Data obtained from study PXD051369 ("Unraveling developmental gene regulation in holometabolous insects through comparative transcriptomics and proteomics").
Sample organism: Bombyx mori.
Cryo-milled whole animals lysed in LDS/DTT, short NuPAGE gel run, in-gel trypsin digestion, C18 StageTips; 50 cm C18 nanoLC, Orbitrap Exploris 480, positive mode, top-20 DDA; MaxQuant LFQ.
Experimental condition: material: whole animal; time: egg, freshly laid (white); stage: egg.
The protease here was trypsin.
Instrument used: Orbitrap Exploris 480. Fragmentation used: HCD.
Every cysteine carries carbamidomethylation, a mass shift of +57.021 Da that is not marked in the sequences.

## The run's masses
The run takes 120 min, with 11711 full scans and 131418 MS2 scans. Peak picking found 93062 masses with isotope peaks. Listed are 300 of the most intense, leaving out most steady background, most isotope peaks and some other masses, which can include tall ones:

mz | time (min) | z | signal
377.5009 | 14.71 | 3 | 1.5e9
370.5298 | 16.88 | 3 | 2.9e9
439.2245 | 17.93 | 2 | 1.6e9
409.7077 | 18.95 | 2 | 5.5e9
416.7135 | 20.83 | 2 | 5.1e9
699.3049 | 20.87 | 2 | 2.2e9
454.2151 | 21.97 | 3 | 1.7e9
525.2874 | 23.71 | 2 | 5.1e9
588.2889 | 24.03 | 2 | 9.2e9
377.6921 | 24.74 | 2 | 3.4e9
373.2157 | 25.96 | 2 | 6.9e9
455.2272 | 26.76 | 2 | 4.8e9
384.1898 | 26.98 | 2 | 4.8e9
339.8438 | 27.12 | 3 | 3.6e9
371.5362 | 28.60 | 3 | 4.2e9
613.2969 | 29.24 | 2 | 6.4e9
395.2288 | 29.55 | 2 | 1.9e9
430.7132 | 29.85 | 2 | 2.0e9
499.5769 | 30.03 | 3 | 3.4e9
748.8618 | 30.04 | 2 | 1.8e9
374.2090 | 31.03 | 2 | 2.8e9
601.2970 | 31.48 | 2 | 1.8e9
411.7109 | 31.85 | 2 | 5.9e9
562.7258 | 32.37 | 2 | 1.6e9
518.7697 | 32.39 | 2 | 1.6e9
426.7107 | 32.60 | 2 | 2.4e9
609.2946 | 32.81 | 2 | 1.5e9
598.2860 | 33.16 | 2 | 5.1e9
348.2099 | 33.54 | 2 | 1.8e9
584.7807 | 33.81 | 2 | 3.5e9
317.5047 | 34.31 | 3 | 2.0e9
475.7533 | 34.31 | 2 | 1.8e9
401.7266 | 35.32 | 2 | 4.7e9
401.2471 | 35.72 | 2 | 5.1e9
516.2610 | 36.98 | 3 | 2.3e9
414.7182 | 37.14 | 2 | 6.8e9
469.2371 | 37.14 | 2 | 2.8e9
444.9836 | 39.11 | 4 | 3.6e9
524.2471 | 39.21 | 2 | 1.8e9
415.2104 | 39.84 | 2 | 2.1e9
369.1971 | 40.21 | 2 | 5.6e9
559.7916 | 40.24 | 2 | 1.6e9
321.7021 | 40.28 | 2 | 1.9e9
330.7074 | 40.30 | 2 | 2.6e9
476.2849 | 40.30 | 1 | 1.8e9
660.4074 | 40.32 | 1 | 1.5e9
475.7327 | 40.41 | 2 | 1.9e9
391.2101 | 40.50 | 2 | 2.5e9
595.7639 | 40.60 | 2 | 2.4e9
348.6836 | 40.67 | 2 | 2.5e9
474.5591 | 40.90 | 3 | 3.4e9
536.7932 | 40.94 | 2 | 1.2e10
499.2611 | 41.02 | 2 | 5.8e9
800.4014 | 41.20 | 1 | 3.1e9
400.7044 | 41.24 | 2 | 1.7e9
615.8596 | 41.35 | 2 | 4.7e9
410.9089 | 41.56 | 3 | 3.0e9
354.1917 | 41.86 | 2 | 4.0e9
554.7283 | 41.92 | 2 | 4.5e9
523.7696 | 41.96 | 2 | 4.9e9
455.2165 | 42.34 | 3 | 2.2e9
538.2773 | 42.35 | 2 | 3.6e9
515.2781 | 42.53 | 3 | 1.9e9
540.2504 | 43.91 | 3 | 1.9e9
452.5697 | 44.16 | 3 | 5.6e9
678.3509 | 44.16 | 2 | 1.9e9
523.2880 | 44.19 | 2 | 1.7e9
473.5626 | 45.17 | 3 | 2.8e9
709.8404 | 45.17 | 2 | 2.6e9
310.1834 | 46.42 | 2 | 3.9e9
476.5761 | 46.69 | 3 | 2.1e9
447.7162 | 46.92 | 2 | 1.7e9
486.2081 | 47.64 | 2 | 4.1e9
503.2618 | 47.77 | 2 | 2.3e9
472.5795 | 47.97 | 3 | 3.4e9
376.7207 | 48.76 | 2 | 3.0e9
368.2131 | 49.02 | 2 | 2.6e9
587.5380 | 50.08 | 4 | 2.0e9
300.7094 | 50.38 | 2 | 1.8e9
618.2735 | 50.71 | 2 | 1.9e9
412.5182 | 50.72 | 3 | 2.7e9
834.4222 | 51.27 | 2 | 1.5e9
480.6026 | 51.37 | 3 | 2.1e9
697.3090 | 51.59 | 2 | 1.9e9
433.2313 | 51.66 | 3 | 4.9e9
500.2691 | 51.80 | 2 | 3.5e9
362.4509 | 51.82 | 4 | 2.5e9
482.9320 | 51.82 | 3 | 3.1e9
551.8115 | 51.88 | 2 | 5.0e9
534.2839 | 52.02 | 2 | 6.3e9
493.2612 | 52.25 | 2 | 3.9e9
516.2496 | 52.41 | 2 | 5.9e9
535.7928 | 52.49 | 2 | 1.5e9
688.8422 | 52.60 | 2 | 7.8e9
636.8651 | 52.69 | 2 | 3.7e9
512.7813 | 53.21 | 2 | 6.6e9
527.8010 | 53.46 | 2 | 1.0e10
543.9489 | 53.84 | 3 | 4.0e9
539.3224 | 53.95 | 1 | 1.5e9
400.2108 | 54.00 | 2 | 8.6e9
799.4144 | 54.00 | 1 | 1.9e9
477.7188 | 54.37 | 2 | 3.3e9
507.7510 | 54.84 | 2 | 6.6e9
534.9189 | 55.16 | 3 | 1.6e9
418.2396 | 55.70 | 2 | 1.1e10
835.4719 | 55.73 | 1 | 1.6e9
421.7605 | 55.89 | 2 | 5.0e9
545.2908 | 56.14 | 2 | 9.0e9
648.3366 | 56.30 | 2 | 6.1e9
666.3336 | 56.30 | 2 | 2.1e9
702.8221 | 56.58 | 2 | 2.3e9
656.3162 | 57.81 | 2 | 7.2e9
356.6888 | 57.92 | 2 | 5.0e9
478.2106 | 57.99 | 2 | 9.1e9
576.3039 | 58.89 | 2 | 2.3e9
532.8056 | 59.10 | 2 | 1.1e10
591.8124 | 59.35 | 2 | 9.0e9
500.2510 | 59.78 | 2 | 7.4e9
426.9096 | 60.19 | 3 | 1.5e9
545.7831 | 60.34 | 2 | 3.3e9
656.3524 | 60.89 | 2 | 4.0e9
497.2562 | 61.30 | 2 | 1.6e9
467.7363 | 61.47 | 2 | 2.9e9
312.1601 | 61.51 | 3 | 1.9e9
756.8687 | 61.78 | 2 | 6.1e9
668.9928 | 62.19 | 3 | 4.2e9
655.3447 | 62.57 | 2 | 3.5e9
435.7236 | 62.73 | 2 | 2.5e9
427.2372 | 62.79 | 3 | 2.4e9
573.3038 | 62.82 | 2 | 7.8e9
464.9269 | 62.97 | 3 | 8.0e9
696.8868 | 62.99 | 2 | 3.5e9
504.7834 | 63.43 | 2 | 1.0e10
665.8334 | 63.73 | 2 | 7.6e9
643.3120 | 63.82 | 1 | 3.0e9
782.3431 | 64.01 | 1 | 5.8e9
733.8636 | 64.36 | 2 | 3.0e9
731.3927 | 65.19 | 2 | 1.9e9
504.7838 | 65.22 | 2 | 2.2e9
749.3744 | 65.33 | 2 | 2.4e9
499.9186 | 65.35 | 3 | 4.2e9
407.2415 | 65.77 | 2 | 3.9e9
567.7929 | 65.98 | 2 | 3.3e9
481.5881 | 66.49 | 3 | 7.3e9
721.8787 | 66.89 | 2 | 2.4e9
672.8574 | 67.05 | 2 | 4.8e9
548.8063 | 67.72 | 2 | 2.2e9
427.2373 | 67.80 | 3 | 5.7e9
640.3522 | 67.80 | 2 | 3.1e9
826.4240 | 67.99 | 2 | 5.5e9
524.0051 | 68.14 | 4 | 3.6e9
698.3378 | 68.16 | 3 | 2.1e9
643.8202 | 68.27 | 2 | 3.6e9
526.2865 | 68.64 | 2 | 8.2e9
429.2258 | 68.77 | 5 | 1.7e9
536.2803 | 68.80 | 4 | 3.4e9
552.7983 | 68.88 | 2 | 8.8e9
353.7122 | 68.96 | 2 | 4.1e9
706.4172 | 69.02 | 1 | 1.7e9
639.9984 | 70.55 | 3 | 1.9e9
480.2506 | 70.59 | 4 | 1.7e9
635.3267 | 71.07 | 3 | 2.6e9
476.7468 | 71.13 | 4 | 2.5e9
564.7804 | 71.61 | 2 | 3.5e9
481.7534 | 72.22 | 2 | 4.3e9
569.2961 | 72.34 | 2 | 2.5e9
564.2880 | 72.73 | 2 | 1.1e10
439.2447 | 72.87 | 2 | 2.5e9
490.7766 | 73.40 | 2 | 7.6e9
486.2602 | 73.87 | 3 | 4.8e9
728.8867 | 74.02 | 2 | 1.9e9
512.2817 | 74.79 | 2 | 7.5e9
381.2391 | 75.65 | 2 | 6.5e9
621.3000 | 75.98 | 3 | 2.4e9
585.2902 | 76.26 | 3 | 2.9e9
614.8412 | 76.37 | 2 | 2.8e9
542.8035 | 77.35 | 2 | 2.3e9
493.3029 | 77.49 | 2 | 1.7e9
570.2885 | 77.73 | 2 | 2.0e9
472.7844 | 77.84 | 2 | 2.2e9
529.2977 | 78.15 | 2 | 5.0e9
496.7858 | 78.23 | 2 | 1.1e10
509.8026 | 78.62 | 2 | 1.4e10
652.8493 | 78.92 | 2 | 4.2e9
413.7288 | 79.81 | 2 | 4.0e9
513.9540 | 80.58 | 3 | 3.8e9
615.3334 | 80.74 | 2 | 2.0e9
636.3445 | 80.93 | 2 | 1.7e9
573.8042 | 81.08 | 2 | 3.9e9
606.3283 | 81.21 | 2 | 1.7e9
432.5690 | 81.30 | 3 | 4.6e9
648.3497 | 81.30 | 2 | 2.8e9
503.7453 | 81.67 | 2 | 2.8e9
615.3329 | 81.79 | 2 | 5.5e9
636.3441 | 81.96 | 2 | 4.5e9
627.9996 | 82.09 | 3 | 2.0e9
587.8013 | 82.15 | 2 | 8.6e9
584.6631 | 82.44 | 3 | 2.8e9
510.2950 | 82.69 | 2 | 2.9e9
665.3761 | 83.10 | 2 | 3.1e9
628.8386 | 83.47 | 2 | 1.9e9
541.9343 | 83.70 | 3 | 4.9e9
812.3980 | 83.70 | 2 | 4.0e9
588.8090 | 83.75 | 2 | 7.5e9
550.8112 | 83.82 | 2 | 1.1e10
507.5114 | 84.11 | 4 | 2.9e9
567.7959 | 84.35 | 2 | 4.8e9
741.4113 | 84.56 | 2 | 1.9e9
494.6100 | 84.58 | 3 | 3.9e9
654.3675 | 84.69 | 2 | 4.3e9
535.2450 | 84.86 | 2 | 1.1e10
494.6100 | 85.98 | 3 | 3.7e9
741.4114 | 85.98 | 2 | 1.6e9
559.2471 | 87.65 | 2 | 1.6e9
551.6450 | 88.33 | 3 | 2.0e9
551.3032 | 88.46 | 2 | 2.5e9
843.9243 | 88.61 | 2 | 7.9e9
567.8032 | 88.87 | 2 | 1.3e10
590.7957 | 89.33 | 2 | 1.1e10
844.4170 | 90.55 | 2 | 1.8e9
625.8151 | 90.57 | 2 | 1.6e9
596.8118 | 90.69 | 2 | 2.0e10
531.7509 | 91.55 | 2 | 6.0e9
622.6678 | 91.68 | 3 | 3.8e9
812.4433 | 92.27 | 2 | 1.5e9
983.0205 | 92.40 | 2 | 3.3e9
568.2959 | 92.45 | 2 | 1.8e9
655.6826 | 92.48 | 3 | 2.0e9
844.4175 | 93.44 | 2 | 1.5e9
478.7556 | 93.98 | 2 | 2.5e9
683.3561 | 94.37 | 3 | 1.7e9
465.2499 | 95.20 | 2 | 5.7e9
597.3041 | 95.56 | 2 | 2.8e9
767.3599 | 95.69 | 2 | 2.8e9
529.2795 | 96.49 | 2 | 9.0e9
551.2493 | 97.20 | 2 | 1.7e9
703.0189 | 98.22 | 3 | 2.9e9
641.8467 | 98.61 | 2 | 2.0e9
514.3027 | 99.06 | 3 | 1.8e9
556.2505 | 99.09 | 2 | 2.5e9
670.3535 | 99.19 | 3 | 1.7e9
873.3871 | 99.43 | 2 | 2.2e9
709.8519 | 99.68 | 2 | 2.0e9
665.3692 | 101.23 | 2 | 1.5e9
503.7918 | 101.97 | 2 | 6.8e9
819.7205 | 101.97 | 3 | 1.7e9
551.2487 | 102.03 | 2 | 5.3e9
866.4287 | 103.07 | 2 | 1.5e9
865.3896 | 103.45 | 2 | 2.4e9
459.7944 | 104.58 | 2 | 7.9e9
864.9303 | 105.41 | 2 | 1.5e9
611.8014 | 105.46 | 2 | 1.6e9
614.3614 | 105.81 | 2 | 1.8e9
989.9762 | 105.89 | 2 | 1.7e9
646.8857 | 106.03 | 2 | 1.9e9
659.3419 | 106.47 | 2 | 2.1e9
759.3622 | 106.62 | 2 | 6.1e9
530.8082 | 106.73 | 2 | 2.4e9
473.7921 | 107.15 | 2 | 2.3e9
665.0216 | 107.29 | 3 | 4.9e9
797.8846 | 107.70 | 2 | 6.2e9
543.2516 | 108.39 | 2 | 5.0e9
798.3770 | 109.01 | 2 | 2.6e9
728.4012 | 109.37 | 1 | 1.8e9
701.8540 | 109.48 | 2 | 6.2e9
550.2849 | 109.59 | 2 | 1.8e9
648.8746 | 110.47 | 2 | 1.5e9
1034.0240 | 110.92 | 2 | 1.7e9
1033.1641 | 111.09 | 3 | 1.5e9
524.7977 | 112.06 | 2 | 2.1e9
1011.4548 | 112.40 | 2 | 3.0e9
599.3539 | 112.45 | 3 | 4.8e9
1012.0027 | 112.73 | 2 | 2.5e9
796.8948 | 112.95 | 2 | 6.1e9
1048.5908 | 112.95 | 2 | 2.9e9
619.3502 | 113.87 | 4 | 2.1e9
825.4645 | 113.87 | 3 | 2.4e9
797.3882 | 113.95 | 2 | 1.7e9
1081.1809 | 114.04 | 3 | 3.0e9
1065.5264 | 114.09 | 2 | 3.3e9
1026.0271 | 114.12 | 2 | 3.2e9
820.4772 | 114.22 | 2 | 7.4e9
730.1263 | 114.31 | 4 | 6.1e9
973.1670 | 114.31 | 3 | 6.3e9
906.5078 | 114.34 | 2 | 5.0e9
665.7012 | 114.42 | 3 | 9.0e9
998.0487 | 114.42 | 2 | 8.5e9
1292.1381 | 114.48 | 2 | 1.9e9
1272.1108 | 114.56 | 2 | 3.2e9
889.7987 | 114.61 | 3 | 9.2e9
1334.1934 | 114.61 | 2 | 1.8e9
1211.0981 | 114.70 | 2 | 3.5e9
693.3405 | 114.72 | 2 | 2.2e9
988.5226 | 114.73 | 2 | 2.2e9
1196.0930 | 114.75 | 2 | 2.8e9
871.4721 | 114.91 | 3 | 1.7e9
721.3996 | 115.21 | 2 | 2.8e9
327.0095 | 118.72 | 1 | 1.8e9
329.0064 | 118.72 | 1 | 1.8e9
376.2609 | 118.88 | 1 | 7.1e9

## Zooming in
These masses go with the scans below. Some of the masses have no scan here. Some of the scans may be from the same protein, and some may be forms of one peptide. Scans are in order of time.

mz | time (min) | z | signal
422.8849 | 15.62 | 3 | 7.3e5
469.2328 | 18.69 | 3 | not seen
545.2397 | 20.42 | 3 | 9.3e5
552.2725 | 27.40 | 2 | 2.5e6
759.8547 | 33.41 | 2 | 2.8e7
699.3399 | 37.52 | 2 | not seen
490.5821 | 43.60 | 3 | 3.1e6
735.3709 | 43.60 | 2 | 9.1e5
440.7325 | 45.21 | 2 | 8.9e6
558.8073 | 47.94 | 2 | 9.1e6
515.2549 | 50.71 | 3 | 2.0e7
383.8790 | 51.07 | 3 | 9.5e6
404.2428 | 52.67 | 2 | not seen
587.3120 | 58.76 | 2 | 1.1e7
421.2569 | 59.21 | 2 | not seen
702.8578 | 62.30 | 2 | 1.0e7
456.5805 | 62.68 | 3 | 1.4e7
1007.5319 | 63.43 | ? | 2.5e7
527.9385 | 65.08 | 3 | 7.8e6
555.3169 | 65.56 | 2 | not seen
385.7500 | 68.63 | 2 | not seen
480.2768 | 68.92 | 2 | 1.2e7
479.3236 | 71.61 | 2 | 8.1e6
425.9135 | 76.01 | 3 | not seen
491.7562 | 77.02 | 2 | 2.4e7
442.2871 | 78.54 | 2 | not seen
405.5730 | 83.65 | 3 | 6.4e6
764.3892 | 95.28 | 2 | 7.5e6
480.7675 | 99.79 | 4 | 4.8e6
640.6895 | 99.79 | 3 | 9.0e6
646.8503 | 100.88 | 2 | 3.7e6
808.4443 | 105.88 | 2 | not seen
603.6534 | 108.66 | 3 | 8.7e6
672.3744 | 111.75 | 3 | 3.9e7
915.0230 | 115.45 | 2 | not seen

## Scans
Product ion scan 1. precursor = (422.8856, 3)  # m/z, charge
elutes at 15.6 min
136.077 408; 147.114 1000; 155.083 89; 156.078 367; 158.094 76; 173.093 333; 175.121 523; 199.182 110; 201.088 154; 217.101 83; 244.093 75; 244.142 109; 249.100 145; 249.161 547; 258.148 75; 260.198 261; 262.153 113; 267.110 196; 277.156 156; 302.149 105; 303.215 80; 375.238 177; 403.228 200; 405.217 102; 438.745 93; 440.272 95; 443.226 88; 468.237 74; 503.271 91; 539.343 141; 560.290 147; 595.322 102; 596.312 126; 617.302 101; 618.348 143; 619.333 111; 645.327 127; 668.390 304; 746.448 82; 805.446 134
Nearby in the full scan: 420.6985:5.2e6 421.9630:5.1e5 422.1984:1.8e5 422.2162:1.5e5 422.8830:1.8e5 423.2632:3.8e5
Peptide: FNEAHEVHKR
Certainty: 0.99
From: Aspartyl/asparaginy/proline hydroxylase domain-containing protein (A0A8R2C9D2)
Peak identities: y1+ at 175.12 | y2+ at 303.22 | y3+ at 440.27 | y4+ at 539.34 | y5+ at 668.39 | y6+ at 805.45 | y6++ at 403.23 | y7++ at 438.75 | y8++ at 503.27 | y9++ at 560.29 | y1-NH3+ at 158.09

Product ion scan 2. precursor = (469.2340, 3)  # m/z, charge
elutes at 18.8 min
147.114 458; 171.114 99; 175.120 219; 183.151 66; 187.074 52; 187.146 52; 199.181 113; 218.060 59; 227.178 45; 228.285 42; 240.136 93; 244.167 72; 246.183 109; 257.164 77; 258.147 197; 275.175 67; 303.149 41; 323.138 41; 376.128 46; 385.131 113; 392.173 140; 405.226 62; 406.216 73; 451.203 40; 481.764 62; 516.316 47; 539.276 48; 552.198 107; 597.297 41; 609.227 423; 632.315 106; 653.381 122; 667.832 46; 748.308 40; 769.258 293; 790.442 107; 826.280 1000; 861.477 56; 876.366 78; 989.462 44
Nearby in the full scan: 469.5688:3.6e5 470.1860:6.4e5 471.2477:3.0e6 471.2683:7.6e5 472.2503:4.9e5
Peptide: AAADDTAHHQLQK
Certainty: 0.99
From: Rap-GAP domain-containing protein (A0A8R2M2V0)
Peak identities: y1+ at 147.11 | y2+ at 275.18 | y4+ at 516.32 | y5+ at 653.38 | y6+ at 790.44 | y7+ at 861.48 | y8++ at 481.76 | y9++ at 539.28 | y11++ at 632.32 | y12++ at 667.83 | y2-H2O+ at 257.16 | y2-NH3+ at 258.15

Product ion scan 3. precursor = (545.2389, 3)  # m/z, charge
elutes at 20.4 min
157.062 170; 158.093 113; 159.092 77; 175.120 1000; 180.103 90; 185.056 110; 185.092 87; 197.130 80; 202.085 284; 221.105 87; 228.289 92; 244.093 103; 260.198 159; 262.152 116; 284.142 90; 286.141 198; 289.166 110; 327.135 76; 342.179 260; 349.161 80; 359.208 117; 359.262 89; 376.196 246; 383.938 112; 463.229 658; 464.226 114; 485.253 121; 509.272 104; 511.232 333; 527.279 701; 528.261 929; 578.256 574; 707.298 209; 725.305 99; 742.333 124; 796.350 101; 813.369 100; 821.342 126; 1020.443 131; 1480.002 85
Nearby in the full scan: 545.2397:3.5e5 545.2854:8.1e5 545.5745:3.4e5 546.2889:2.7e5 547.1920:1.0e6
Peptide: SNFQHGAANEDSSNR
Certainty: 0.99
From: Rap-GAP domain-containing protein (A0A8R2M2V0)
Peak identities: y1+ at 175.12 | y2+ at 289.17 | y3+ at 376.20 | y4+ at 463.23 | y5+ at 578.26 | y6+ at 707.30 | y7+ at 821.34 | y10+ at 1020.44 | b2+ at 202.09 | b7+ at 742.33 | b8+ at 813.37 | y1-NH3+ at 158.09 | b2-NH3+ at 185.06 | b7-NH3+ at 725.31 | b8-NH3+ at 796.35 | int(NE) at 244.09

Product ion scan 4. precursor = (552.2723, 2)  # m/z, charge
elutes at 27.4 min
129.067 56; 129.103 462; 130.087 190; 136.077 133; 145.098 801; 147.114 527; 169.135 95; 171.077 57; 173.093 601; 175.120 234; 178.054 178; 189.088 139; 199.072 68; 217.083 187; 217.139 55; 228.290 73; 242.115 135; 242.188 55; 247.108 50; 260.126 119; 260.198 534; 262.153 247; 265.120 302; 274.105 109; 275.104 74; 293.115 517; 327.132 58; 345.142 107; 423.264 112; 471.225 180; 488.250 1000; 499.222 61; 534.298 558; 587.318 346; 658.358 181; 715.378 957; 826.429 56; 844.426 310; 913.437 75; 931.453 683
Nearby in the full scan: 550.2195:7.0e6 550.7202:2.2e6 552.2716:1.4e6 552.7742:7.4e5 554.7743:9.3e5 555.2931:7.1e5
Peptide: TASEGAVPESR
Certainty: 0.99
From: Rap-GAP domain-containing protein (A0A8R2M2V0)
Peak identities: y1+ at 175.12 | y2+ at 262.15 | y4+ at 488.25 | y5+ at 587.32 | y6+ at 658.36 | y7+ at 715.38 | y8+ at 844.43 | y9+ at 931.45 | b2+ at 173.09 | b3+ at 260.13 | y4-NH3+ at 471.23 | y9-H2O+ at 913.44 | b3-H2O+ at 242.12 | b6-H2O+ at 499.22 | a2+ at 145.10 | int(GA) at 129.07 | int(SE-CO) at 189.09 | int(SE-H2O) at 199.07 | int(SE) at 217.08 | int(SEG) at 274.11 | int(ASEG) at 345.14

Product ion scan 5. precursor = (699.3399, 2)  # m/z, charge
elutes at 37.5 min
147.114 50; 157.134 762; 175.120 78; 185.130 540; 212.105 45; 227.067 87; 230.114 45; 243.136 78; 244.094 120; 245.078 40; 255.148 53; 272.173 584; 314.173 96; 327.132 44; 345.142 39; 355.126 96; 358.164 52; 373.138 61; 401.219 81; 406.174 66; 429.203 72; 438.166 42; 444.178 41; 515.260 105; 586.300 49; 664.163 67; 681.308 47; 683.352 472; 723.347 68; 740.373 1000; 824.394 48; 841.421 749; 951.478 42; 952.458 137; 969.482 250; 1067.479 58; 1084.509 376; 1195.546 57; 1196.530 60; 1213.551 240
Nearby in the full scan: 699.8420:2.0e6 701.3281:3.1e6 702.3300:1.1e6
Peptide: ALEDQTGPANEPR
Certainty: 0.99
From: Aspartyl/asparaginy/proline hydroxylase domain-containing protein (A0A8R2C9D2)
Peak identities: y1+ at 175.12 | y2+ at 272.17 | y3+ at 401.22 | y4+ at 515.26 | y5+ at 586.30 | y6+ at 683.35 | y7+ at 740.37 | y8+ at 841.42 | y9+ at 969.48 | y10+ at 1084.51 | y11+ at 1213.55 | b2+ at 185.13 | b3+ at 314.17 | b4+ at 429.20 | y2-NH3+ at 255.15 | y7-NH3+ at 723.35 | y8-NH3+ at 824.39 | y9-H2O+ at 951.48 | y9-NH3+ at 952.46 | y10-NH3+ at 1067.48 | y11-H2O+ at 1195.55 | y11-NH3+ at 1196.53 | a2+ at 157.13 | int(QT-H2O) at 212.11 | int(ED-H2O) at 227.07 | int(QT) at 230.11 | int(LE) at 243.14 | int(DQ) at 244.09 | int(ED) at 245.08 | int(DQT-H2O) at 327.13 | int(DQT) at 345.14 | int(EDQ-H2O) at 355.13 | int(LED) at 358.16 | int(EDQ) at 373.14

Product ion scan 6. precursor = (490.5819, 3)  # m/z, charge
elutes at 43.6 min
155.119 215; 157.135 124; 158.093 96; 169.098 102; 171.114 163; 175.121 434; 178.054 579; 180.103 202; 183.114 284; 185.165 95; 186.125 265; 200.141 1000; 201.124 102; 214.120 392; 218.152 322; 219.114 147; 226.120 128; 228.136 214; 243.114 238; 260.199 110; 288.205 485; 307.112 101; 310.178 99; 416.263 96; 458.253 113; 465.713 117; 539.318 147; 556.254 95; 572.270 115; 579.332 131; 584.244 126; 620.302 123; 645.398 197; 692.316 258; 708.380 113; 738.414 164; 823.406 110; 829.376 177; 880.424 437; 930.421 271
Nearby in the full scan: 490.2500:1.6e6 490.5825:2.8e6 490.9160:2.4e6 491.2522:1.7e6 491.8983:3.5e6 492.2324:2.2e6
Peptide: NLVNVTHTEDEAK
Certainty: 0.99
From: Cytochrome c1, heme protein, mitochondrial (Q1HQ62)
Peak identities: y2+ at 218.15 | y6+ at 692.32 | y7+ at 829.38 | y8+ at 930.42 | y8++ at 465.71 | y10++ at 572.27 | b2+ at 228.14 | y2-NH3+ at 201.12 | b3-NH3+ at 310.18 | a2+ at 200.14
Further peaks fit a co-eluting peptide: VGDEYLQR [z=2] - y1+ at 175.12 | y3+ at 416.26 | y4+ at 579.33 | y6+ at 823.41 | y7+ at 880.42

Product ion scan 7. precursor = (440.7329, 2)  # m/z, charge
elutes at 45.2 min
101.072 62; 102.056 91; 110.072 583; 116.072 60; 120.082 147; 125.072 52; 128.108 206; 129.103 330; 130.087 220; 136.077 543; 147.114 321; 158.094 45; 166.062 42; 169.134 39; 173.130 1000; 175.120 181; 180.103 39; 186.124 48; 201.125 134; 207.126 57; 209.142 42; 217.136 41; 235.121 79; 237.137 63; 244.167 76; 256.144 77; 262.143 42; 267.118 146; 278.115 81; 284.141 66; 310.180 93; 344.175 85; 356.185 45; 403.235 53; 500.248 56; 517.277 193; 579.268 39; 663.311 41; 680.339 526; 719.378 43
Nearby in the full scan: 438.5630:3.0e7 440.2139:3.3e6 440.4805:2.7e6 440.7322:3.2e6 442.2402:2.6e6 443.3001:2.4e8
Peptide: SLYNVER
Certainty: 0.80
From: Aspartyl/asparaginy/proline hydroxylase domain-containing protein (A0A8R2C9D2), if the peptide is right
Peak identities: y1+ at 175.12 | y3+ at 403.24 | y4+ at 517.28 | y5+ at 680.34 | b2+ at 201.13 | y1-NH3+ at 158.09 | y4-NH3+ at 500.25 | y5-NH3+ at 663.31 | a2+ at 173.13 | int(YN) at 278.12 | imm E at 102.06 | imm Y at 136.08

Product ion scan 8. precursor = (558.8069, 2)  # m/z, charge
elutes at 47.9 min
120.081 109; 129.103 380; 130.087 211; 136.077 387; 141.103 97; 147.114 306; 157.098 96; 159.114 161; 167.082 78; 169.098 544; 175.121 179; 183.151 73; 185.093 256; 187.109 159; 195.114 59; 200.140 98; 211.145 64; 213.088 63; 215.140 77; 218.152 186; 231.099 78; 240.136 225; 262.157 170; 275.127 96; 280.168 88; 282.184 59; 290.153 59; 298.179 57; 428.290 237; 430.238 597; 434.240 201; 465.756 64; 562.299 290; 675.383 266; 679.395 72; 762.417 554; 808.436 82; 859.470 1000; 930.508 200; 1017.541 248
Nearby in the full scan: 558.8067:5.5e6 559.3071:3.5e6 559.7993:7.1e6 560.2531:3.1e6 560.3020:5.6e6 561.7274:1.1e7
Peptide: VSAPSLQTSAR
Certainty: 0.99
From: Aspartyl/asparaginy/proline hydroxylase domain-containing protein (A0A8R2C9D2)
Peak identities: y1+ at 175.12 | y4+ at 434.24 | y5+ at 562.30 | y6+ at 675.38 | y7+ at 762.42 | y8+ at 859.47 | y8++ at 430.24 | y9+ at 930.51 | y9++ at 465.76 | y10+ at 1017.54 | b2+ at 187.11 | b2-H2O+ at 169.10 | b3-H2O+ at 240.14 | a2+ at 159.11 | int(PS-CO) at 157.10 | int(PS-H2O) at 167.08 | int(PS) at 185.09 | int(PSL-H2O) at 280.17 | int(PSL) at 298.18

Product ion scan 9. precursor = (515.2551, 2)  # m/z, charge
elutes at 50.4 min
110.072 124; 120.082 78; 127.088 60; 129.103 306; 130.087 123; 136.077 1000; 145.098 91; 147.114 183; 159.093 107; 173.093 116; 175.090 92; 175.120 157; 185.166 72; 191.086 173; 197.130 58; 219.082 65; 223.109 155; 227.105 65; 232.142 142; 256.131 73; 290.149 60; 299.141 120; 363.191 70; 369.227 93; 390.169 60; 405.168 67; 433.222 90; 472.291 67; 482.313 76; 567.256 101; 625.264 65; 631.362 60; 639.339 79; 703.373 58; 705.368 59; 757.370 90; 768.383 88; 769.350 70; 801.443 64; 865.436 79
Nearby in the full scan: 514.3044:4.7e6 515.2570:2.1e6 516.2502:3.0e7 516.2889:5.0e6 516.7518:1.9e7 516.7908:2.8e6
Peptide: YPEYISEK selected as M+1
Certainty: 0.99
From: Aurora kinase (A0A8R2AQJ5)
Peak identities: y1+ at 147.11 | y3+ at 363.19 | y5+ at 639.34 | y6+ at 768.38 | y7+ at 865.44 | y7++ at 433.22 | b3+ at 390.17 | y1-H2O+ at 129.10 | y1-NH3+ at 130.09 | imm Y at 136.08

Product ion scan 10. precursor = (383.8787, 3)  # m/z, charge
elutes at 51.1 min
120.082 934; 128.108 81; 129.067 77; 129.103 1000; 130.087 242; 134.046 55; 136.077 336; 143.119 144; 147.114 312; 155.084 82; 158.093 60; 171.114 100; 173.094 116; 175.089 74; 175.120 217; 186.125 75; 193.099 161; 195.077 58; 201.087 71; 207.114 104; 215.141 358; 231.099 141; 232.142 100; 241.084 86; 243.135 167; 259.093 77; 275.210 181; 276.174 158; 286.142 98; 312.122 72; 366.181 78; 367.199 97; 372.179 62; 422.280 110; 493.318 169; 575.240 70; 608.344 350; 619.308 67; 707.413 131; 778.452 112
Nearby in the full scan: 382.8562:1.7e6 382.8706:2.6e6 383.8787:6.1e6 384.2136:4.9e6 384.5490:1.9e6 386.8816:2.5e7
Peptide: LEEAVDAFKK
Certainty: 0.99
From: Aspartyl/asparaginy/proline hydroxylase domain-containing protein (A0A8R2C9D2)
Peak identities: y1+ at 147.11 | y2+ at 275.21 | y3+ at 422.28 | y4+ at 493.32 | y5+ at 608.34 | y6+ at 707.41 | y7+ at 778.45 | b2+ at 243.14 | b3+ at 372.18 | y1-H2O+ at 129.10 | y1-NH3+ at 130.09 | a2+ at 215.14 | int(AV-CO) at 143.12 | int(AV) at 171.11 | int(EA-CO) at 173.09 | int(EA) at 201.09 | int(EE-CO) at 231.10 | int(EE-H2O) at 241.08 | int(EE) at 259.09 | int(FK) at 276.17 | int(AVD) at 286.14 | imm F at 120.08

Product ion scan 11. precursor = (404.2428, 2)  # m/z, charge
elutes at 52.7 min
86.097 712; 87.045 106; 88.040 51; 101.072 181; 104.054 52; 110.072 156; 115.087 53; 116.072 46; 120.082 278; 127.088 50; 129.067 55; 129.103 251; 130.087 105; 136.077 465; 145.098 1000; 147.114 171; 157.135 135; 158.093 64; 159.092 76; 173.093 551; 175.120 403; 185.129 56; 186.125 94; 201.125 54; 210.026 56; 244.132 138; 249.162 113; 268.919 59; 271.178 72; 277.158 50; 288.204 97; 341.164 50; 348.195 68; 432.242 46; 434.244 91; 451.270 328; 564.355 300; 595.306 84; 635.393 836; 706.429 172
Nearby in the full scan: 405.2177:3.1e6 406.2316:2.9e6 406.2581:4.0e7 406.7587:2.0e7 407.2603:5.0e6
Peptide: TAAIYIR
Certainty: 0.99
From: Aurora kinase (A0A8R2AQJ5)
Peak identities: y1+ at 175.12 | y2+ at 288.20 | y3+ at 451.27 | y4+ at 564.36 | y5+ at 635.39 | y6+ at 706.43 | b2+ at 173.09 | b3+ at 244.13 | y1-NH3+ at 158.09 | y2-NH3+ at 271.18 | y3-NH3+ at 434.24 | a2+ at 145.10 | int(AI-CO) at 157.14 | int(AI) at 185.13 | int(IY-CO) at 249.16 | int(IY) at 277.16 | int(AIY) at 348.20 | imm L/I at 86.10 | imm Y at 136.08

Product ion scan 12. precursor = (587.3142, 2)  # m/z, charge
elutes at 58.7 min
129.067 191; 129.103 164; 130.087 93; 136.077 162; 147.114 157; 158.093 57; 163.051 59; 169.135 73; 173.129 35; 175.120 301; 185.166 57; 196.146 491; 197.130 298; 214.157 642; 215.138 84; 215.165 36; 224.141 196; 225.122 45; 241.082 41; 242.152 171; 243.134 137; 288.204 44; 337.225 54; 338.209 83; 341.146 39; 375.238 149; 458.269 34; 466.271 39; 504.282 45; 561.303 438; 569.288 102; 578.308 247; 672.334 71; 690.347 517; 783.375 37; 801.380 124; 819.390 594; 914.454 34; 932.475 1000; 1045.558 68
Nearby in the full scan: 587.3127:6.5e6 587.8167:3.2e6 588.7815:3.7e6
Peptide: QILEEGESLR
Certainty: 0.99
From: Aspartyl/asparaginy/proline hydroxylase domain-containing protein (A0A8R2C9D2)
Peak identities: y1+ at 175.12 | y2+ at 288.20 | y3+ at 375.24 | y4+ at 504.28 | y5+ at 561.30 | y6+ at 690.35 | y7+ at 819.39 | y8+ at 932.48 | y9+ at 1045.56 | b2+ at 242.15 | y1-NH3+ at 158.09 | y6-H2O+ at 672.33 | y7-H2O+ at 801.38 | b2-H2O+ at 224.14 | b2-NH3+ at 225.12 | b3-H2O+ at 337.23 | b3-NH3+ at 338.21 | b4-H2O+ at 466.27 | a2+ at 214.16 | parent-H2O++ at 578.31 | int(LE) at 243.13

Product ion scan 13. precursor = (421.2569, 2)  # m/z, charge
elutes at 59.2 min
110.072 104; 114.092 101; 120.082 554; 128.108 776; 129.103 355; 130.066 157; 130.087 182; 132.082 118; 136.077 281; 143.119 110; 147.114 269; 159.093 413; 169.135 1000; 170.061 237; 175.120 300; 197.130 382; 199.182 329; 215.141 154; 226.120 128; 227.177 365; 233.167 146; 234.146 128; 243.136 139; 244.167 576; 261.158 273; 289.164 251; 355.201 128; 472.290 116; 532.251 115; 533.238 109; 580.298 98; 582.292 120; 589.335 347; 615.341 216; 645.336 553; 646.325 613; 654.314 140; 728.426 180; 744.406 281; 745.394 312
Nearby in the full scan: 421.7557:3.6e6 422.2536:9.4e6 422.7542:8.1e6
Peptide: ILEIEPK
Certainty: 0.65
Next best: LLPEELK (0.10)
The evidence is split between these peptides.
From: N-terminal amino-acid N(alpha)-acetyltransferase NatA (101746540, A0A8R2ARG8), if the peptide is right
Peak identities (best match): y1+ at 147.11 | y2+ at 244.17 | y5+ at 615.34 | y6+ at 728.43 | b2+ at 227.18 | y1-H2O+ at 129.10 | y1-NH3+ at 130.09 | y3-H2O+ at 355.20 | a2+ at 199.18

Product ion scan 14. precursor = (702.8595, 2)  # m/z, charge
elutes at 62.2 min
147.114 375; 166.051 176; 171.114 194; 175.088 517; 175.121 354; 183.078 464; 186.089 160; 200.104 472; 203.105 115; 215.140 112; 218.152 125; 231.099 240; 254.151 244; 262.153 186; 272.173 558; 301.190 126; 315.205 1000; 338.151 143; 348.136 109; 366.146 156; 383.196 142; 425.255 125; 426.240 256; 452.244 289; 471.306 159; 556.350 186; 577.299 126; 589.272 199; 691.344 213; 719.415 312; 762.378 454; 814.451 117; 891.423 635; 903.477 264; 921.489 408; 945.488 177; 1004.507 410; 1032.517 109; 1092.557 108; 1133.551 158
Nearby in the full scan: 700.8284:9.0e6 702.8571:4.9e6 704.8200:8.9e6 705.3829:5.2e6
Peptide: GLTELEANSVESR
Certainty: 0.99
From: Aspartyl/asparaginy/proline hydroxylase domain-containing protein (A0A8R2C9D2)
Peak identities: y1+ at 175.12 | y2+ at 262.15 | y5+ at 577.30 | y6+ at 691.34 | y7+ at 762.38 | y8+ at 891.42 | y9+ at 1004.51 | y10+ at 1133.55 | b2+ at 171.11 | b3-H2O+ at 254.15 | b4-H2O+ at 383.20

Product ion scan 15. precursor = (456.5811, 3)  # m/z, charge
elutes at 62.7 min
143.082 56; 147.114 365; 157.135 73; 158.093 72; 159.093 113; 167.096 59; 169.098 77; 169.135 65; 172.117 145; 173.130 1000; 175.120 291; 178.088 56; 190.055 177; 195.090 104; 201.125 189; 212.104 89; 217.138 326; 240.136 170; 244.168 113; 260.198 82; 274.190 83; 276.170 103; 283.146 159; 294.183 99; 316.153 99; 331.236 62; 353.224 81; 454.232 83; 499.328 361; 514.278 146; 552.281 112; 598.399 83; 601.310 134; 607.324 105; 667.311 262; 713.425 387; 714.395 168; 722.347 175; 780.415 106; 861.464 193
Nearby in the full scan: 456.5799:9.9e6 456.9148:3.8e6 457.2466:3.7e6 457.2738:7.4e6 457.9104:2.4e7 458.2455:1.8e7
Peptide: GAALGHFLSPNQR
Certainty: 0.90
From: Aspartyl/asparaginy/proline hydroxylase domain-containing protein (A0A8R2C9D2)
Peak identities: y1+ at 175.12 | y4+ at 514.28 | y5+ at 601.31 | y6+ at 714.40 | y7+ at 861.46 | y1-NH3+ at 158.09
Further peaks fit a co-eluting peptide: TVDVPAALK [z=2] - y1+ at 147.11 | b2+ at 201.13 | y2+ at 260.20 | b3+ at 316.15 | y3+ at 331.24 | y5+ at 499.33 | y6+ at 598.40 | y7+ at 713.43

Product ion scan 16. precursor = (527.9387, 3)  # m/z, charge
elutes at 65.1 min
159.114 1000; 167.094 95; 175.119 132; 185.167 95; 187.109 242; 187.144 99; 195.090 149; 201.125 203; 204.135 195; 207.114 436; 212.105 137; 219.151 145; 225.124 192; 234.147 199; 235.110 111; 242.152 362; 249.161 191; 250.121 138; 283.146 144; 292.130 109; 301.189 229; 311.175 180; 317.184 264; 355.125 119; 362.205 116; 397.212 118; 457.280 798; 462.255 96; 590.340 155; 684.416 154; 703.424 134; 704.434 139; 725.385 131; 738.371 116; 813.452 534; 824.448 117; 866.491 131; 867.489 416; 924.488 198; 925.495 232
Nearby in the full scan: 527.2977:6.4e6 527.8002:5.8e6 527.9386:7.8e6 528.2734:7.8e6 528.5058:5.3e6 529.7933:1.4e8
Peptide: YADIGHTVSLQYSK
Certainty: 0.90
From: Uridine 5'-monophosphate synthase (692850, Q2F642)
Peak identities: y2+ at 234.15 | y3+ at 397.21 | y6+ at 725.39 | y7+ at 824.45 | y8+ at 925.50 | b2+ at 235.11 | a2+ at 207.11

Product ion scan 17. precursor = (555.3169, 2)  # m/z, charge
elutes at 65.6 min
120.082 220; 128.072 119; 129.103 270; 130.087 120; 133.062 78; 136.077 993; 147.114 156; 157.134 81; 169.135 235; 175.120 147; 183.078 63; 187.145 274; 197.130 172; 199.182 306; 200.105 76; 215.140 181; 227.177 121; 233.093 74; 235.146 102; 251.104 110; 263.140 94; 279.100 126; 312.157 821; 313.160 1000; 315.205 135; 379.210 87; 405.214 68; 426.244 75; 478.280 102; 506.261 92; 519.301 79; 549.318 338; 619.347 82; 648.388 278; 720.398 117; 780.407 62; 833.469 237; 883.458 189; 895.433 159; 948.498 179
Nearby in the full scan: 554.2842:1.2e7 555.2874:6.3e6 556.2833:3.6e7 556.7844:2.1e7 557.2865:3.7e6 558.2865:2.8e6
Peptide: LLYTLTNSGK
Certainty: 0.99
From: Rap-GAP domain-containing protein (A0A8R2M2V0)
Peak identities: y1+ at 147.11 | y4+ at 405.21 | y5+ at 506.26 | y6+ at 619.35 | y7+ at 720.40 | y8+ at 883.46 | b2+ at 227.18 | y1-H2O+ at 129.10 | y1-NH3+ at 130.09 | a2+ at 199.18 | imm Y at 136.08
Further peaks fit a co-eluting peptide: YDGQVAVFGR [z=2] - y1+ at 175.12 | b2+ at 279.10 | y3+ at 379.21 | y4+ at 478.28 | y5+ at 549.32 | y6+ at 648.39 | y8+ at 833.47 | y9+ at 948.50

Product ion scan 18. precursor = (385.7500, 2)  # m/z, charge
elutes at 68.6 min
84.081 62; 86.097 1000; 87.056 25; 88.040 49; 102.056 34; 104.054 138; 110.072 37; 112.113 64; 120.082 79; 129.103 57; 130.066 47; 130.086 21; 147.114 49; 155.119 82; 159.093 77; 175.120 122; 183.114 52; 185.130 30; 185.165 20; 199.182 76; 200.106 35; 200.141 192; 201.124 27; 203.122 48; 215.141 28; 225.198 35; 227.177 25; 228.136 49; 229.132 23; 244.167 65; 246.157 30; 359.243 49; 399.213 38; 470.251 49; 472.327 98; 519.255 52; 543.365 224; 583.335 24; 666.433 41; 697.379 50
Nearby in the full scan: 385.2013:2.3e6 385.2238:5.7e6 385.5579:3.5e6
Peptide: NLALLAR
Certainty: 0.80
From: Rap-GAP domain-containing protein (A0A8R2M2V0), if the peptide is right
Peak identities: y1+ at 175.12 | y2+ at 246.16 | y3+ at 359.24 | y4+ at 472.33 | y5+ at 543.37 | b2+ at 228.14 | y2-NH3+ at 229.13 | a1+ at 87.06 | a2+ at 200.14 | int(LA) at 185.13 | imm L/I at 86.10
Further peaks fit a co-eluting peptide: LIVMNLASHR [z=3] - b2+ at 227.18 | y3+ at 399.21 | y4+ at 470.25 | y5+ at 583.34 | y6+ at 697.38

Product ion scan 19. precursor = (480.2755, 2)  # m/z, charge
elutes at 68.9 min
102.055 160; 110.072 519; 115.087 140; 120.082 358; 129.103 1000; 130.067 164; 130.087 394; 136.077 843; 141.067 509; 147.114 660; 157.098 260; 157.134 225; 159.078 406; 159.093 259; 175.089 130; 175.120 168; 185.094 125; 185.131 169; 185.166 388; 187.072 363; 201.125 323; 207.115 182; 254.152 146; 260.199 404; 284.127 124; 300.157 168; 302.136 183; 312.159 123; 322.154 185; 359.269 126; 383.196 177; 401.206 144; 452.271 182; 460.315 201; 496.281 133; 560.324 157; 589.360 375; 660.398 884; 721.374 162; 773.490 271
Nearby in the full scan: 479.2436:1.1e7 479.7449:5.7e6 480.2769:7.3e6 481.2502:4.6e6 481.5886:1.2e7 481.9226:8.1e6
Peptide: ADLAETVLK
Certainty: 0.99
From: Aspartyl/asparaginy/proline hydroxylase domain-containing protein (A0A8R2C9D2)
Peak identities: y1+ at 147.11 | y2+ at 260.20 | y3+ at 359.27 | y4+ at 460.32 | y5+ at 589.36 | y6+ at 660.40 | b2+ at 187.07 | b3+ at 300.16 | y1-H2O+ at 129.10 | y1-NH3+ at 130.09 | a2+ at 159.08 | int(AET-H2O) at 284.13 | int(AET) at 302.14 | int(AETV) at 401.21 | imm E at 102.06

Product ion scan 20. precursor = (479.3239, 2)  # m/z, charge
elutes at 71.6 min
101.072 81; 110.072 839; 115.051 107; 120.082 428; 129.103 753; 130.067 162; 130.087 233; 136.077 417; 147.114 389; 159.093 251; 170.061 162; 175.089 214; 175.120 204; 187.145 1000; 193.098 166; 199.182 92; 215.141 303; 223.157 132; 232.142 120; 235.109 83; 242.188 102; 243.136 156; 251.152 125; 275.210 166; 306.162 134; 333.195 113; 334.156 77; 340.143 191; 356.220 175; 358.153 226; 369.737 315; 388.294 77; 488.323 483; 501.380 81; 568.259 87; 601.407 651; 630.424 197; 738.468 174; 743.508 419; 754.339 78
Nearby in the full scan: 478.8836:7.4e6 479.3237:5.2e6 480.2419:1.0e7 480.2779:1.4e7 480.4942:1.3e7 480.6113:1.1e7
Peptide: TLIEILKK
Certainty: 0.98
From: Uridine 5'-monophosphate synthase (692850, Q2F642)
Peak identities: y1+ at 147.11 | y2+ at 275.21 | y3+ at 388.29 | y4+ at 501.38 | y5+ at 630.42 | y6+ at 743.51 | b2+ at 215.14 | y1-H2O+ at 129.10 | y1-NH3+ at 130.09 | a2+ at 187.15 | int(LIE) at 356.22

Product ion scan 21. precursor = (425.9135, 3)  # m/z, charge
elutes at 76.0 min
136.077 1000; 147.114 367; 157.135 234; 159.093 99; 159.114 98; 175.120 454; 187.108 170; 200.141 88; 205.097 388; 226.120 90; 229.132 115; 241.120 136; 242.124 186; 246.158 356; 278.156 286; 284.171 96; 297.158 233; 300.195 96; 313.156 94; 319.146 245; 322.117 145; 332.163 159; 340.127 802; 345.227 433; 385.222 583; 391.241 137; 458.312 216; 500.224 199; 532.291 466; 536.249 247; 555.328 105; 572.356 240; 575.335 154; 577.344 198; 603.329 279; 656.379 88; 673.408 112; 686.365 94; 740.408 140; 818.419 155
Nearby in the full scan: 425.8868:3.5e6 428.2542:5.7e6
Peptide: RIDFATNLVAR
Certainty: 0.99
From: Uridine 5'-monophosphate synthase (692850, Q2F642)
Peak identities: y1+ at 175.12 | y2+ at 246.16 | y3+ at 345.23 | y4+ at 458.31 | y5+ at 572.36 | y6+ at 673.41 | b3+ at 385.22 | b4+ at 532.29 | b5+ at 603.33 | b7+ at 818.42 | y2-NH3+ at 229.13 | y5-NH3+ at 555.33 | y6-NH3+ at 656.38 | b6-H2O+ at 686.37 | a5+ at 575.34

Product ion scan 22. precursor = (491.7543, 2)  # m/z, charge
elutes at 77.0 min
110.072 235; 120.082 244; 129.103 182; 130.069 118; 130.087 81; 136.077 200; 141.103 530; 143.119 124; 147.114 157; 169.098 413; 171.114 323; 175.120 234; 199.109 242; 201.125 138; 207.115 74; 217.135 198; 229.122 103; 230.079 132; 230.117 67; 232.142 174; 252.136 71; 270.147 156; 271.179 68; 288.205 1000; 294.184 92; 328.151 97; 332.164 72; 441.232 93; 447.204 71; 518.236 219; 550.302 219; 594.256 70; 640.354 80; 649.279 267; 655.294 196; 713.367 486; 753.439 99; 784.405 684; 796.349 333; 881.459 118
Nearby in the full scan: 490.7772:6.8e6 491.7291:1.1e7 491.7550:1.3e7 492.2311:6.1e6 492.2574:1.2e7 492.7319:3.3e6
Peptide: TPAYFDLR
Certainty: 0.99
From: Uridine 5'-monophosphate synthase (692850, Q2F642)
Peak identities: y1+ at 175.12 | y2+ at 288.21 | y4+ at 550.30 | y5+ at 713.37 | y6+ at 784.41 | y7+ at 881.46 | y7++ at 441.23 | b2+ at 199.11 | b3+ at 270.15 | y2-NH3+ at 271.18 | b3-H2O+ at 252.14 | a2+ at 171.11 | int(PA-CO) at 141.10 | int(PA) at 169.10 | int(DL-CO) at 201.13 | int(DL) at 229.12 | int(PAY) at 332.16 | int(PAYFD) at 594.26 | imm F at 120.08 | imm Y at 136.08

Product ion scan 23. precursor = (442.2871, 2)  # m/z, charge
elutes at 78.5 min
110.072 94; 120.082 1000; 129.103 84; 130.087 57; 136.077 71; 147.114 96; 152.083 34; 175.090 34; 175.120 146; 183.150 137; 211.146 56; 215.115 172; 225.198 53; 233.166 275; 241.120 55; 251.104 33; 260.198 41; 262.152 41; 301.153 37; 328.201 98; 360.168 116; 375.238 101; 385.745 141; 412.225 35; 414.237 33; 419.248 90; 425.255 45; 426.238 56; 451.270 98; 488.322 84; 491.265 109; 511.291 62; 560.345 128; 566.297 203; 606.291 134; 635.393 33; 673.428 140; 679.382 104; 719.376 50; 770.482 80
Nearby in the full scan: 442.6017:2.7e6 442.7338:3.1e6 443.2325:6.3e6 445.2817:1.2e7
Peptide: LPLSNVLK
Certainty: 0.99
From: Aurora kinase (A0A8R2AQJ5)
Peak identities: y1+ at 147.11 | y2+ at 260.20 | y5+ at 560.35 | y6+ at 673.43 | y7+ at 770.48 | y7++ at 385.75 | b2+ at 211.15 | y1-H2O+ at 129.10 | y1-NH3+ at 130.09 | a2+ at 183.15

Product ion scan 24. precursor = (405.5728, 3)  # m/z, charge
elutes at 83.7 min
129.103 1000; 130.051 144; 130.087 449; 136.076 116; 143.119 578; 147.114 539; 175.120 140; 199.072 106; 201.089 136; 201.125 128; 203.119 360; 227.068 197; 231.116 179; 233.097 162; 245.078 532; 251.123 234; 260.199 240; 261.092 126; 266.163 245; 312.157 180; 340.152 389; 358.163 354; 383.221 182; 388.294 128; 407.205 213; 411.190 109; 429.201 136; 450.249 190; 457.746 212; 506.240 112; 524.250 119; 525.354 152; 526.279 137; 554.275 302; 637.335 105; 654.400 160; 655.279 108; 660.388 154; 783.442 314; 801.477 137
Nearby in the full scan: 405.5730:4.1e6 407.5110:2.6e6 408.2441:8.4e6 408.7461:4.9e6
Peptide: GLDKLEDLALK
Certainty: 0.90
From: Uridine 5'-monophosphate synthase (692850, Q2F642)
Peak identities: y1+ at 147.11 | y2+ at 260.20 | y7+ at 801.48 | y1-H2O+ at 129.10 | y1-NH3+ at 130.09 | b10-NH3++ at 526.28 | a2+ at 143.12 | int(LED-H2O) at 340.15 | int(LED) at 358.16 | int(EDLA) at 429.20

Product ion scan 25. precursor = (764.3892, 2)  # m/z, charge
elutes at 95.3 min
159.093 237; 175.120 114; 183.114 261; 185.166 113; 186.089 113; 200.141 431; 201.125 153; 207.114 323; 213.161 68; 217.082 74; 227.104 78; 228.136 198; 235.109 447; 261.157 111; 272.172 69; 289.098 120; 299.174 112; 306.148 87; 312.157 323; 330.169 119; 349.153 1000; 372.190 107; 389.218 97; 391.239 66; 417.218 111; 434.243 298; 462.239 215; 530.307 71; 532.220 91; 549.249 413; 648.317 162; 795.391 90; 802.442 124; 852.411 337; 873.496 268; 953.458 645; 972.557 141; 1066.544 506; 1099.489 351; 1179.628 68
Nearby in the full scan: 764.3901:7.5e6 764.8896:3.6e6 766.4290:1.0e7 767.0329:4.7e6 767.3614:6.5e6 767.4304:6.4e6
Peptide: YANIITGFVCQNK
Certainty: 0.99
From: Uridine 5'-monophosphate synthase (692850, Q2F642)
Peak identities: y2+ at 261.16 | y3+ at 389.22 | y4+ at 549.25 | y5+ at 648.32 | y6+ at 795.39 | y7+ at 852.41 | y8+ at 953.46 | y9+ at 1066.54 | y10+ at 1179.63 | b2+ at 235.11 | b3+ at 349.15 | b4+ at 462.24 | y3-NH3+ at 372.19 | y4-NH3+ at 532.22 | a2+ at 207.11 | a4+ at 434.24 | int(AN) at 186.09 | int(NI-CO) at 200.14 | int(NI) at 228.14 | int(CQ) at 289.10 | int(ANI) at 299.17 | int(TGF) at 306.15

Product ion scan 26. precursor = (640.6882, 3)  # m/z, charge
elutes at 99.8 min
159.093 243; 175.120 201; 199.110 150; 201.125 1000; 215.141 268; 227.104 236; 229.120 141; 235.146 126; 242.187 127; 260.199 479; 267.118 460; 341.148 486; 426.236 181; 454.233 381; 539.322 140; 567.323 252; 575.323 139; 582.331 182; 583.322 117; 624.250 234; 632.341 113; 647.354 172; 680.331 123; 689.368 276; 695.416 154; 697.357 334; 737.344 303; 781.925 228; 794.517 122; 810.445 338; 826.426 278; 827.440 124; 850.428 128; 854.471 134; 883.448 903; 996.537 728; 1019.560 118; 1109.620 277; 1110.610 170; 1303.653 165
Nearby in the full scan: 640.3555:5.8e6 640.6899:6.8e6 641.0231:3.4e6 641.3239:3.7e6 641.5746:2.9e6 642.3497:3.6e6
Peptide: DIKPENLLIGHNWELK selected as M+1
Certainty: 0.99
From: Aurora kinase (A0A8R2AQJ5)
Peak identities: y2+ at 260.20 | y4+ at 575.32 | y5+ at 689.37 | y6+ at 826.43 | y7+ at 883.45 | y8+ at 996.54 | y9+ at 1109.62 | y13++ at 781.93 | b2+ at 229.12 | b6+ at 697.36 | b7+ at 810.45 | y2-H2O+ at 242.19 | b6-NH3+ at 680.33 | a2+ at 201.13 | int(PE-CO) at 199.11 | int(PE) at 227.10 | int(PEN) at 341.15 | int(PENL) at 454.23 | imm W at 159.09

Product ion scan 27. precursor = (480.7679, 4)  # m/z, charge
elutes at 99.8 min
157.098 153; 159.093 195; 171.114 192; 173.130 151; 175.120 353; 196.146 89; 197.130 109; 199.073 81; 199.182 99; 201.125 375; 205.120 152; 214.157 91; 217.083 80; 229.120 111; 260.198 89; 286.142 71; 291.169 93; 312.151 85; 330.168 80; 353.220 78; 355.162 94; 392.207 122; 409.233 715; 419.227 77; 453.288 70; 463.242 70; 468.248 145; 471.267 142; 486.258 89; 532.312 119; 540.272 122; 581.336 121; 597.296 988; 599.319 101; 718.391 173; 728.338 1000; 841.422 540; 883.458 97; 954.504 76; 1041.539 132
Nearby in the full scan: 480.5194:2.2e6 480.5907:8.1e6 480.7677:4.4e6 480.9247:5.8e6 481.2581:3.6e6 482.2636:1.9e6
Peptide: no reliable match

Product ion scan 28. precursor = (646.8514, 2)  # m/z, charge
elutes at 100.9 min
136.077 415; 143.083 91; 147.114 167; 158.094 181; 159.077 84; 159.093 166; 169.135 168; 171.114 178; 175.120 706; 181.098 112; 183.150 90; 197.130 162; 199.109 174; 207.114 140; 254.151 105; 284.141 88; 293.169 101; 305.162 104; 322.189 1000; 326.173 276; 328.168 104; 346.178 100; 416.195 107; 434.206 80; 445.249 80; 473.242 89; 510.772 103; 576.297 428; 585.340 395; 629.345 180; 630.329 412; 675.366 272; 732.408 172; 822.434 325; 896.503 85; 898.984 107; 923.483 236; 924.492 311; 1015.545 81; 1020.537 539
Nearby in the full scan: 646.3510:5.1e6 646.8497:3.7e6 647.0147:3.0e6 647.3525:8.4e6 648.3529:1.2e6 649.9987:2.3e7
Peptide: ASLPTFVGALCR selected as M+1
Certainty: 0.99
From: Rap-GAP domain-containing protein (A0A8R2M2V0)
Peak identities: y1+ at 175.12 | y5+ at 576.30 | y6+ at 675.37 | y7+ at 822.43 | y8+ at 923.48 | y9+ at 1020.54 | y9++ at 510.77 | b2+ at 159.08 | y1-NH3+ at 158.09 | b3-H2O+ at 254.15 | int(PTF-H2O) at 328.17 | int(PTF) at 346.18 | int(PTFV) at 445.25 | y8+ 13C at 924.49

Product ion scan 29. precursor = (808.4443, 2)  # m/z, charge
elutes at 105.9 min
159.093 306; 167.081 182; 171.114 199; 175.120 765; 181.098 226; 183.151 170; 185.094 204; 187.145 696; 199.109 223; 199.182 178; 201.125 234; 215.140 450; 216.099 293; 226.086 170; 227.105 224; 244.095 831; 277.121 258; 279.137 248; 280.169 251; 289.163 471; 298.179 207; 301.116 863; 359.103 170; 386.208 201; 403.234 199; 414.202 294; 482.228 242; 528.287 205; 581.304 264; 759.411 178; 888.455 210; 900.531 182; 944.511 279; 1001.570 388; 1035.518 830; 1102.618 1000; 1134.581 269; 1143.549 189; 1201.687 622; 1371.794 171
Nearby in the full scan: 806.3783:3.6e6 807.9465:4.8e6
Peptide: NEGLVTTEAAIILDR selected as M+1
Certainty: 0.99
From: Uridine 5'-monophosphate synthase (692850, Q2F642)
Peak identities: y1+ at 175.12 | y3+ at 403.23 | y9+ at 1001.57 | y10+ at 1102.62 | y11+ at 1201.69 | y13+ at 1371.79 | b2+ at 244.10 | b3+ at 301.12 | b4+ at 414.20 | y3-NH3+ at 386.21 | b2-H2O+ at 226.09 | a2+ at 216.10 | int(GL) at 171.11 | int(VT) at 201.13

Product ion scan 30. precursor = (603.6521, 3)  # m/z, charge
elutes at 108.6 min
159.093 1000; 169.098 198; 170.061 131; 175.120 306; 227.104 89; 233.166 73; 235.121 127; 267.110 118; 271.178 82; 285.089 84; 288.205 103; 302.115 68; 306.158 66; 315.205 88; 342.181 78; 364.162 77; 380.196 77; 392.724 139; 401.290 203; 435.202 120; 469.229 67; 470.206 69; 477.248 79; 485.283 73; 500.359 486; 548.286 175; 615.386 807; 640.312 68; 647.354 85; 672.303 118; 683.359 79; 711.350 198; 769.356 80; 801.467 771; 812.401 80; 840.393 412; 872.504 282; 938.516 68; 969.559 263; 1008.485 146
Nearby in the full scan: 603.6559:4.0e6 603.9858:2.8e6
Peptide: APHELYEPAWDVLLR
Certainty: 0.99
From: Rap-GAP domain-containing protein (A0A8R2M2V0)
Peak identities: y1+ at 175.12 | y2+ at 288.21 | y3+ at 401.29 | y4+ at 500.36 | y5+ at 615.39 | y6+ at 801.47 | y7+ at 872.50 | y8+ at 969.56 | y8++ at 485.28 | b2+ at 169.10 | b3+ at 306.16 | b4+ at 435.20 | b5+ at 548.29 | b6+ at 711.35 | b7+ at 840.39 | b8++ at 469.23 | b9+ at 1008.49 | y2-NH3+ at 271.18 | y6-NH3++ at 392.72 | a6+ at 683.36 | a7+ at 812.40 | int(EP) at 227.10 | int(PH) at 235.12 | int(HE) at 267.11 | int(WD) at 302.12 | int(PHE) at 364.16 | int(HEL) at 380.20 | int(PAWD) at 470.21 | int(PHEL) at 477.25 | int(PHELY) at 640.31 | int(PHELYE) at 769.36 | imm W at 159.09

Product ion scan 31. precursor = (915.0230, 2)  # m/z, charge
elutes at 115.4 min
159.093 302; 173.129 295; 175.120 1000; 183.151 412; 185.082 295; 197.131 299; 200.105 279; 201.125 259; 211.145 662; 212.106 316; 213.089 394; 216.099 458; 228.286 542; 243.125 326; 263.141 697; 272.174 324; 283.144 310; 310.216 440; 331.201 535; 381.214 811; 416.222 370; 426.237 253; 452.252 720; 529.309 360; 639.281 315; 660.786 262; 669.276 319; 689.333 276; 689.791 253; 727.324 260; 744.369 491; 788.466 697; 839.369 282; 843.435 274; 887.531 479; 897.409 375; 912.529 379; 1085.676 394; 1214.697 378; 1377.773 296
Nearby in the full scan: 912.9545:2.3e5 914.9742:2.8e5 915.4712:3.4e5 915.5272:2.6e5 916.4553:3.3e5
Peptide: [Gln->pyro-Glu]-QAVVAYEVVVGVASVVTR
Certainty: 0.85
From: Rap-GAP domain-containing protein (A0A8R2M2V0)
Peak identities: y1+ at 175.12 | y8+ at 788.47 | y9+ at 887.53 | y11+ at 1085.68 | y12+ at 1214.70 | y13+ at 1377.77 | b4+ at 381.21 | b5+ at 452.25 | b7+ at 744.37 | b8+ at 843.44 | b7-NH3+ at 727.32

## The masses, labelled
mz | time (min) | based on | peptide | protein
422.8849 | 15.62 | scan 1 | FNEAHEVHKR | Aspartyl/asparaginy/proline hydroxylase domain-containing protein (A0A8R2C9D2)
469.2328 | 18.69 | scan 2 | AAADDTAHHQLQK | Rap-GAP domain-containing protein (A0A8R2M2V0)
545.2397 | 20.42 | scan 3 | SNFQHGAANEDSSNR | Rap-GAP domain-containing protein (A0A8R2M2V0)
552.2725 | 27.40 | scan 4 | TASEGAVPESR | Rap-GAP domain-containing protein (A0A8R2M2V0)
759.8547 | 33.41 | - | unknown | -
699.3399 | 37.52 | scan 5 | ALEDQTGPANEPR | Aspartyl/asparaginy/proline hydroxylase domain-containing protein (A0A8R2C9D2)
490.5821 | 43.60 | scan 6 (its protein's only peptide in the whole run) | NLVNVTHTEDEAK | Cytochrome c1, heme protein, mitochondrial (Q1HQ62) (rests on one peptide)
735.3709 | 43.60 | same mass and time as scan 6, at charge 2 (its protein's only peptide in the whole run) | NLVNVTHTEDEAK | Cytochrome c1, heme protein, mitochondrial (Q1HQ62) (rests on one peptide)
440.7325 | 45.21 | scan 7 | SLYNVER (uncertain) | Aspartyl/asparaginy/proline hydroxylase domain-containing protein (A0A8R2C9D2), if the peptide is right
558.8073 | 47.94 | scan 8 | VSAPSLQTSAR | Aspartyl/asparaginy/proline hydroxylase domain-containing protein (A0A8R2C9D2)
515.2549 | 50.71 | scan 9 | YPEYISEK selected as M+1 | Aurora kinase (A0A8R2AQJ5)
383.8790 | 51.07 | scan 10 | LEEAVDAFKK | Aspartyl/asparaginy/proline hydroxylase domain-containing protein (A0A8R2C9D2)
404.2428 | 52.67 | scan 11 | TAAIYIR | Aurora kinase (A0A8R2AQJ5)
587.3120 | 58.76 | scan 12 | QILEEGESLR | Aspartyl/asparaginy/proline hydroxylase domain-containing protein (A0A8R2C9D2)
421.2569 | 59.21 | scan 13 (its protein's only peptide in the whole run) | ILEIEPK (uncertain) | N-terminal amino-acid N(alpha)-acetyltransferase NatA (A0A8R2ARG8), if the peptide is right (rests on one peptide)
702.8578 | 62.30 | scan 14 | GLTELEANSVESR | Aspartyl/asparaginy/proline hydroxylase domain-containing protein (A0A8R2C9D2)
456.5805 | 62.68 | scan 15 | GAALGHFLSPNQR | Aspartyl/asparaginy/proline hydroxylase domain-containing protein (A0A8R2C9D2)
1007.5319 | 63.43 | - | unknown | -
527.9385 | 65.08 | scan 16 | YADIGHTVSLQYSK | Uridine 5'-monophosphate synthase (Q2F642)
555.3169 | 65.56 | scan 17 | LLYTLTNSGK | Rap-GAP domain-containing protein (A0A8R2M2V0)
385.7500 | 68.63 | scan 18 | NLALLAR (uncertain) | Rap-GAP domain-containing protein (A0A8R2M2V0), if the peptide is right
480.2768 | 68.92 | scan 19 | ADLAETVLK | Aspartyl/asparaginy/proline hydroxylase domain-containing protein (A0A8R2C9D2)
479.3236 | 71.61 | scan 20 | TLIEILKK | Uridine 5'-monophosphate synthase (Q2F642)
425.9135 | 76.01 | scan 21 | RIDFATNLVAR | Uridine 5'-monophosphate synthase (Q2F642)
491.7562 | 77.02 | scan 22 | TPAYFDLR | Uridine 5'-monophosphate synthase (Q2F642)
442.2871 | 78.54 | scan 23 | LPLSNVLK | Aurora kinase (A0A8R2AQJ5)
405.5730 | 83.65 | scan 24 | GLDKLEDLALK | Uridine 5'-monophosphate synthase (Q2F642)
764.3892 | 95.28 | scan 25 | YANIITGFVCQNK | Uridine 5'-monophosphate synthase (Q2F642)
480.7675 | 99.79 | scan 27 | unknown | -
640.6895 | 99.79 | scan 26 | DIKPENLLIGHNWELK selected as M+1 | Aurora kinase (A0A8R2AQJ5)
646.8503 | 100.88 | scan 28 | ASLPTFVGALCR selected as M+1 | Rap-GAP domain-containing protein (A0A8R2M2V0)
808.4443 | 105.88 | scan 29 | NEGLVTTEAAIILDR selected as M+1 | Uridine 5'-monophosphate synthase (Q2F642)
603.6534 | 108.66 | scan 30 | APHELYEPAWDVLLR | Rap-GAP domain-containing protein (A0A8R2M2V0)
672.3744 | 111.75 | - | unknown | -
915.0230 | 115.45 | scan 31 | [Gln->pyro-Glu]-QAVVAYEVVVGVASVVTR | Rap-GAP domain-containing protein (A0A8R2M2V0)

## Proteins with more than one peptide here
- Scans 1, 5, 8, 10, 12, 14, 15 and 19: 8 peptides of Aspartyl/asparaginy/proline hydroxylase domain-containing protein (A0A8R2C9D2). These scans cover residues 77-89, 685-695, 790-798, 825-847, 862-884 and 918-927 of its 1075 residues. Scan 7 may belong here too.
- Scans 2, 3, 4, 17, 28, 30 and 31: 7 peptides of Rap-GAP domain-containing protein (A0A8R2M2V0). These scans cover residues 138-147, 235-246, 329-361, 929-943 and 1475-1498 of its 1879 residues. Scan 18 may belong here too.
- Scans 9, 11, 23 and 26: 4 peptides of Aurora kinase (A0A8R2AQJ5). These scans cover residues 179-185, 203-218, 295-302 and 319-326 of its 348 residues.
- Scans 16, 20, 21, 22, 24, 25 and 29: 7 peptides of Uridine 5'-monophosphate synthase (692850, Q2F642). These scans cover residues 2-12, 32-39, 138-152, 175-182, 220-230, 304-317 and 382-394 of its 473 residues.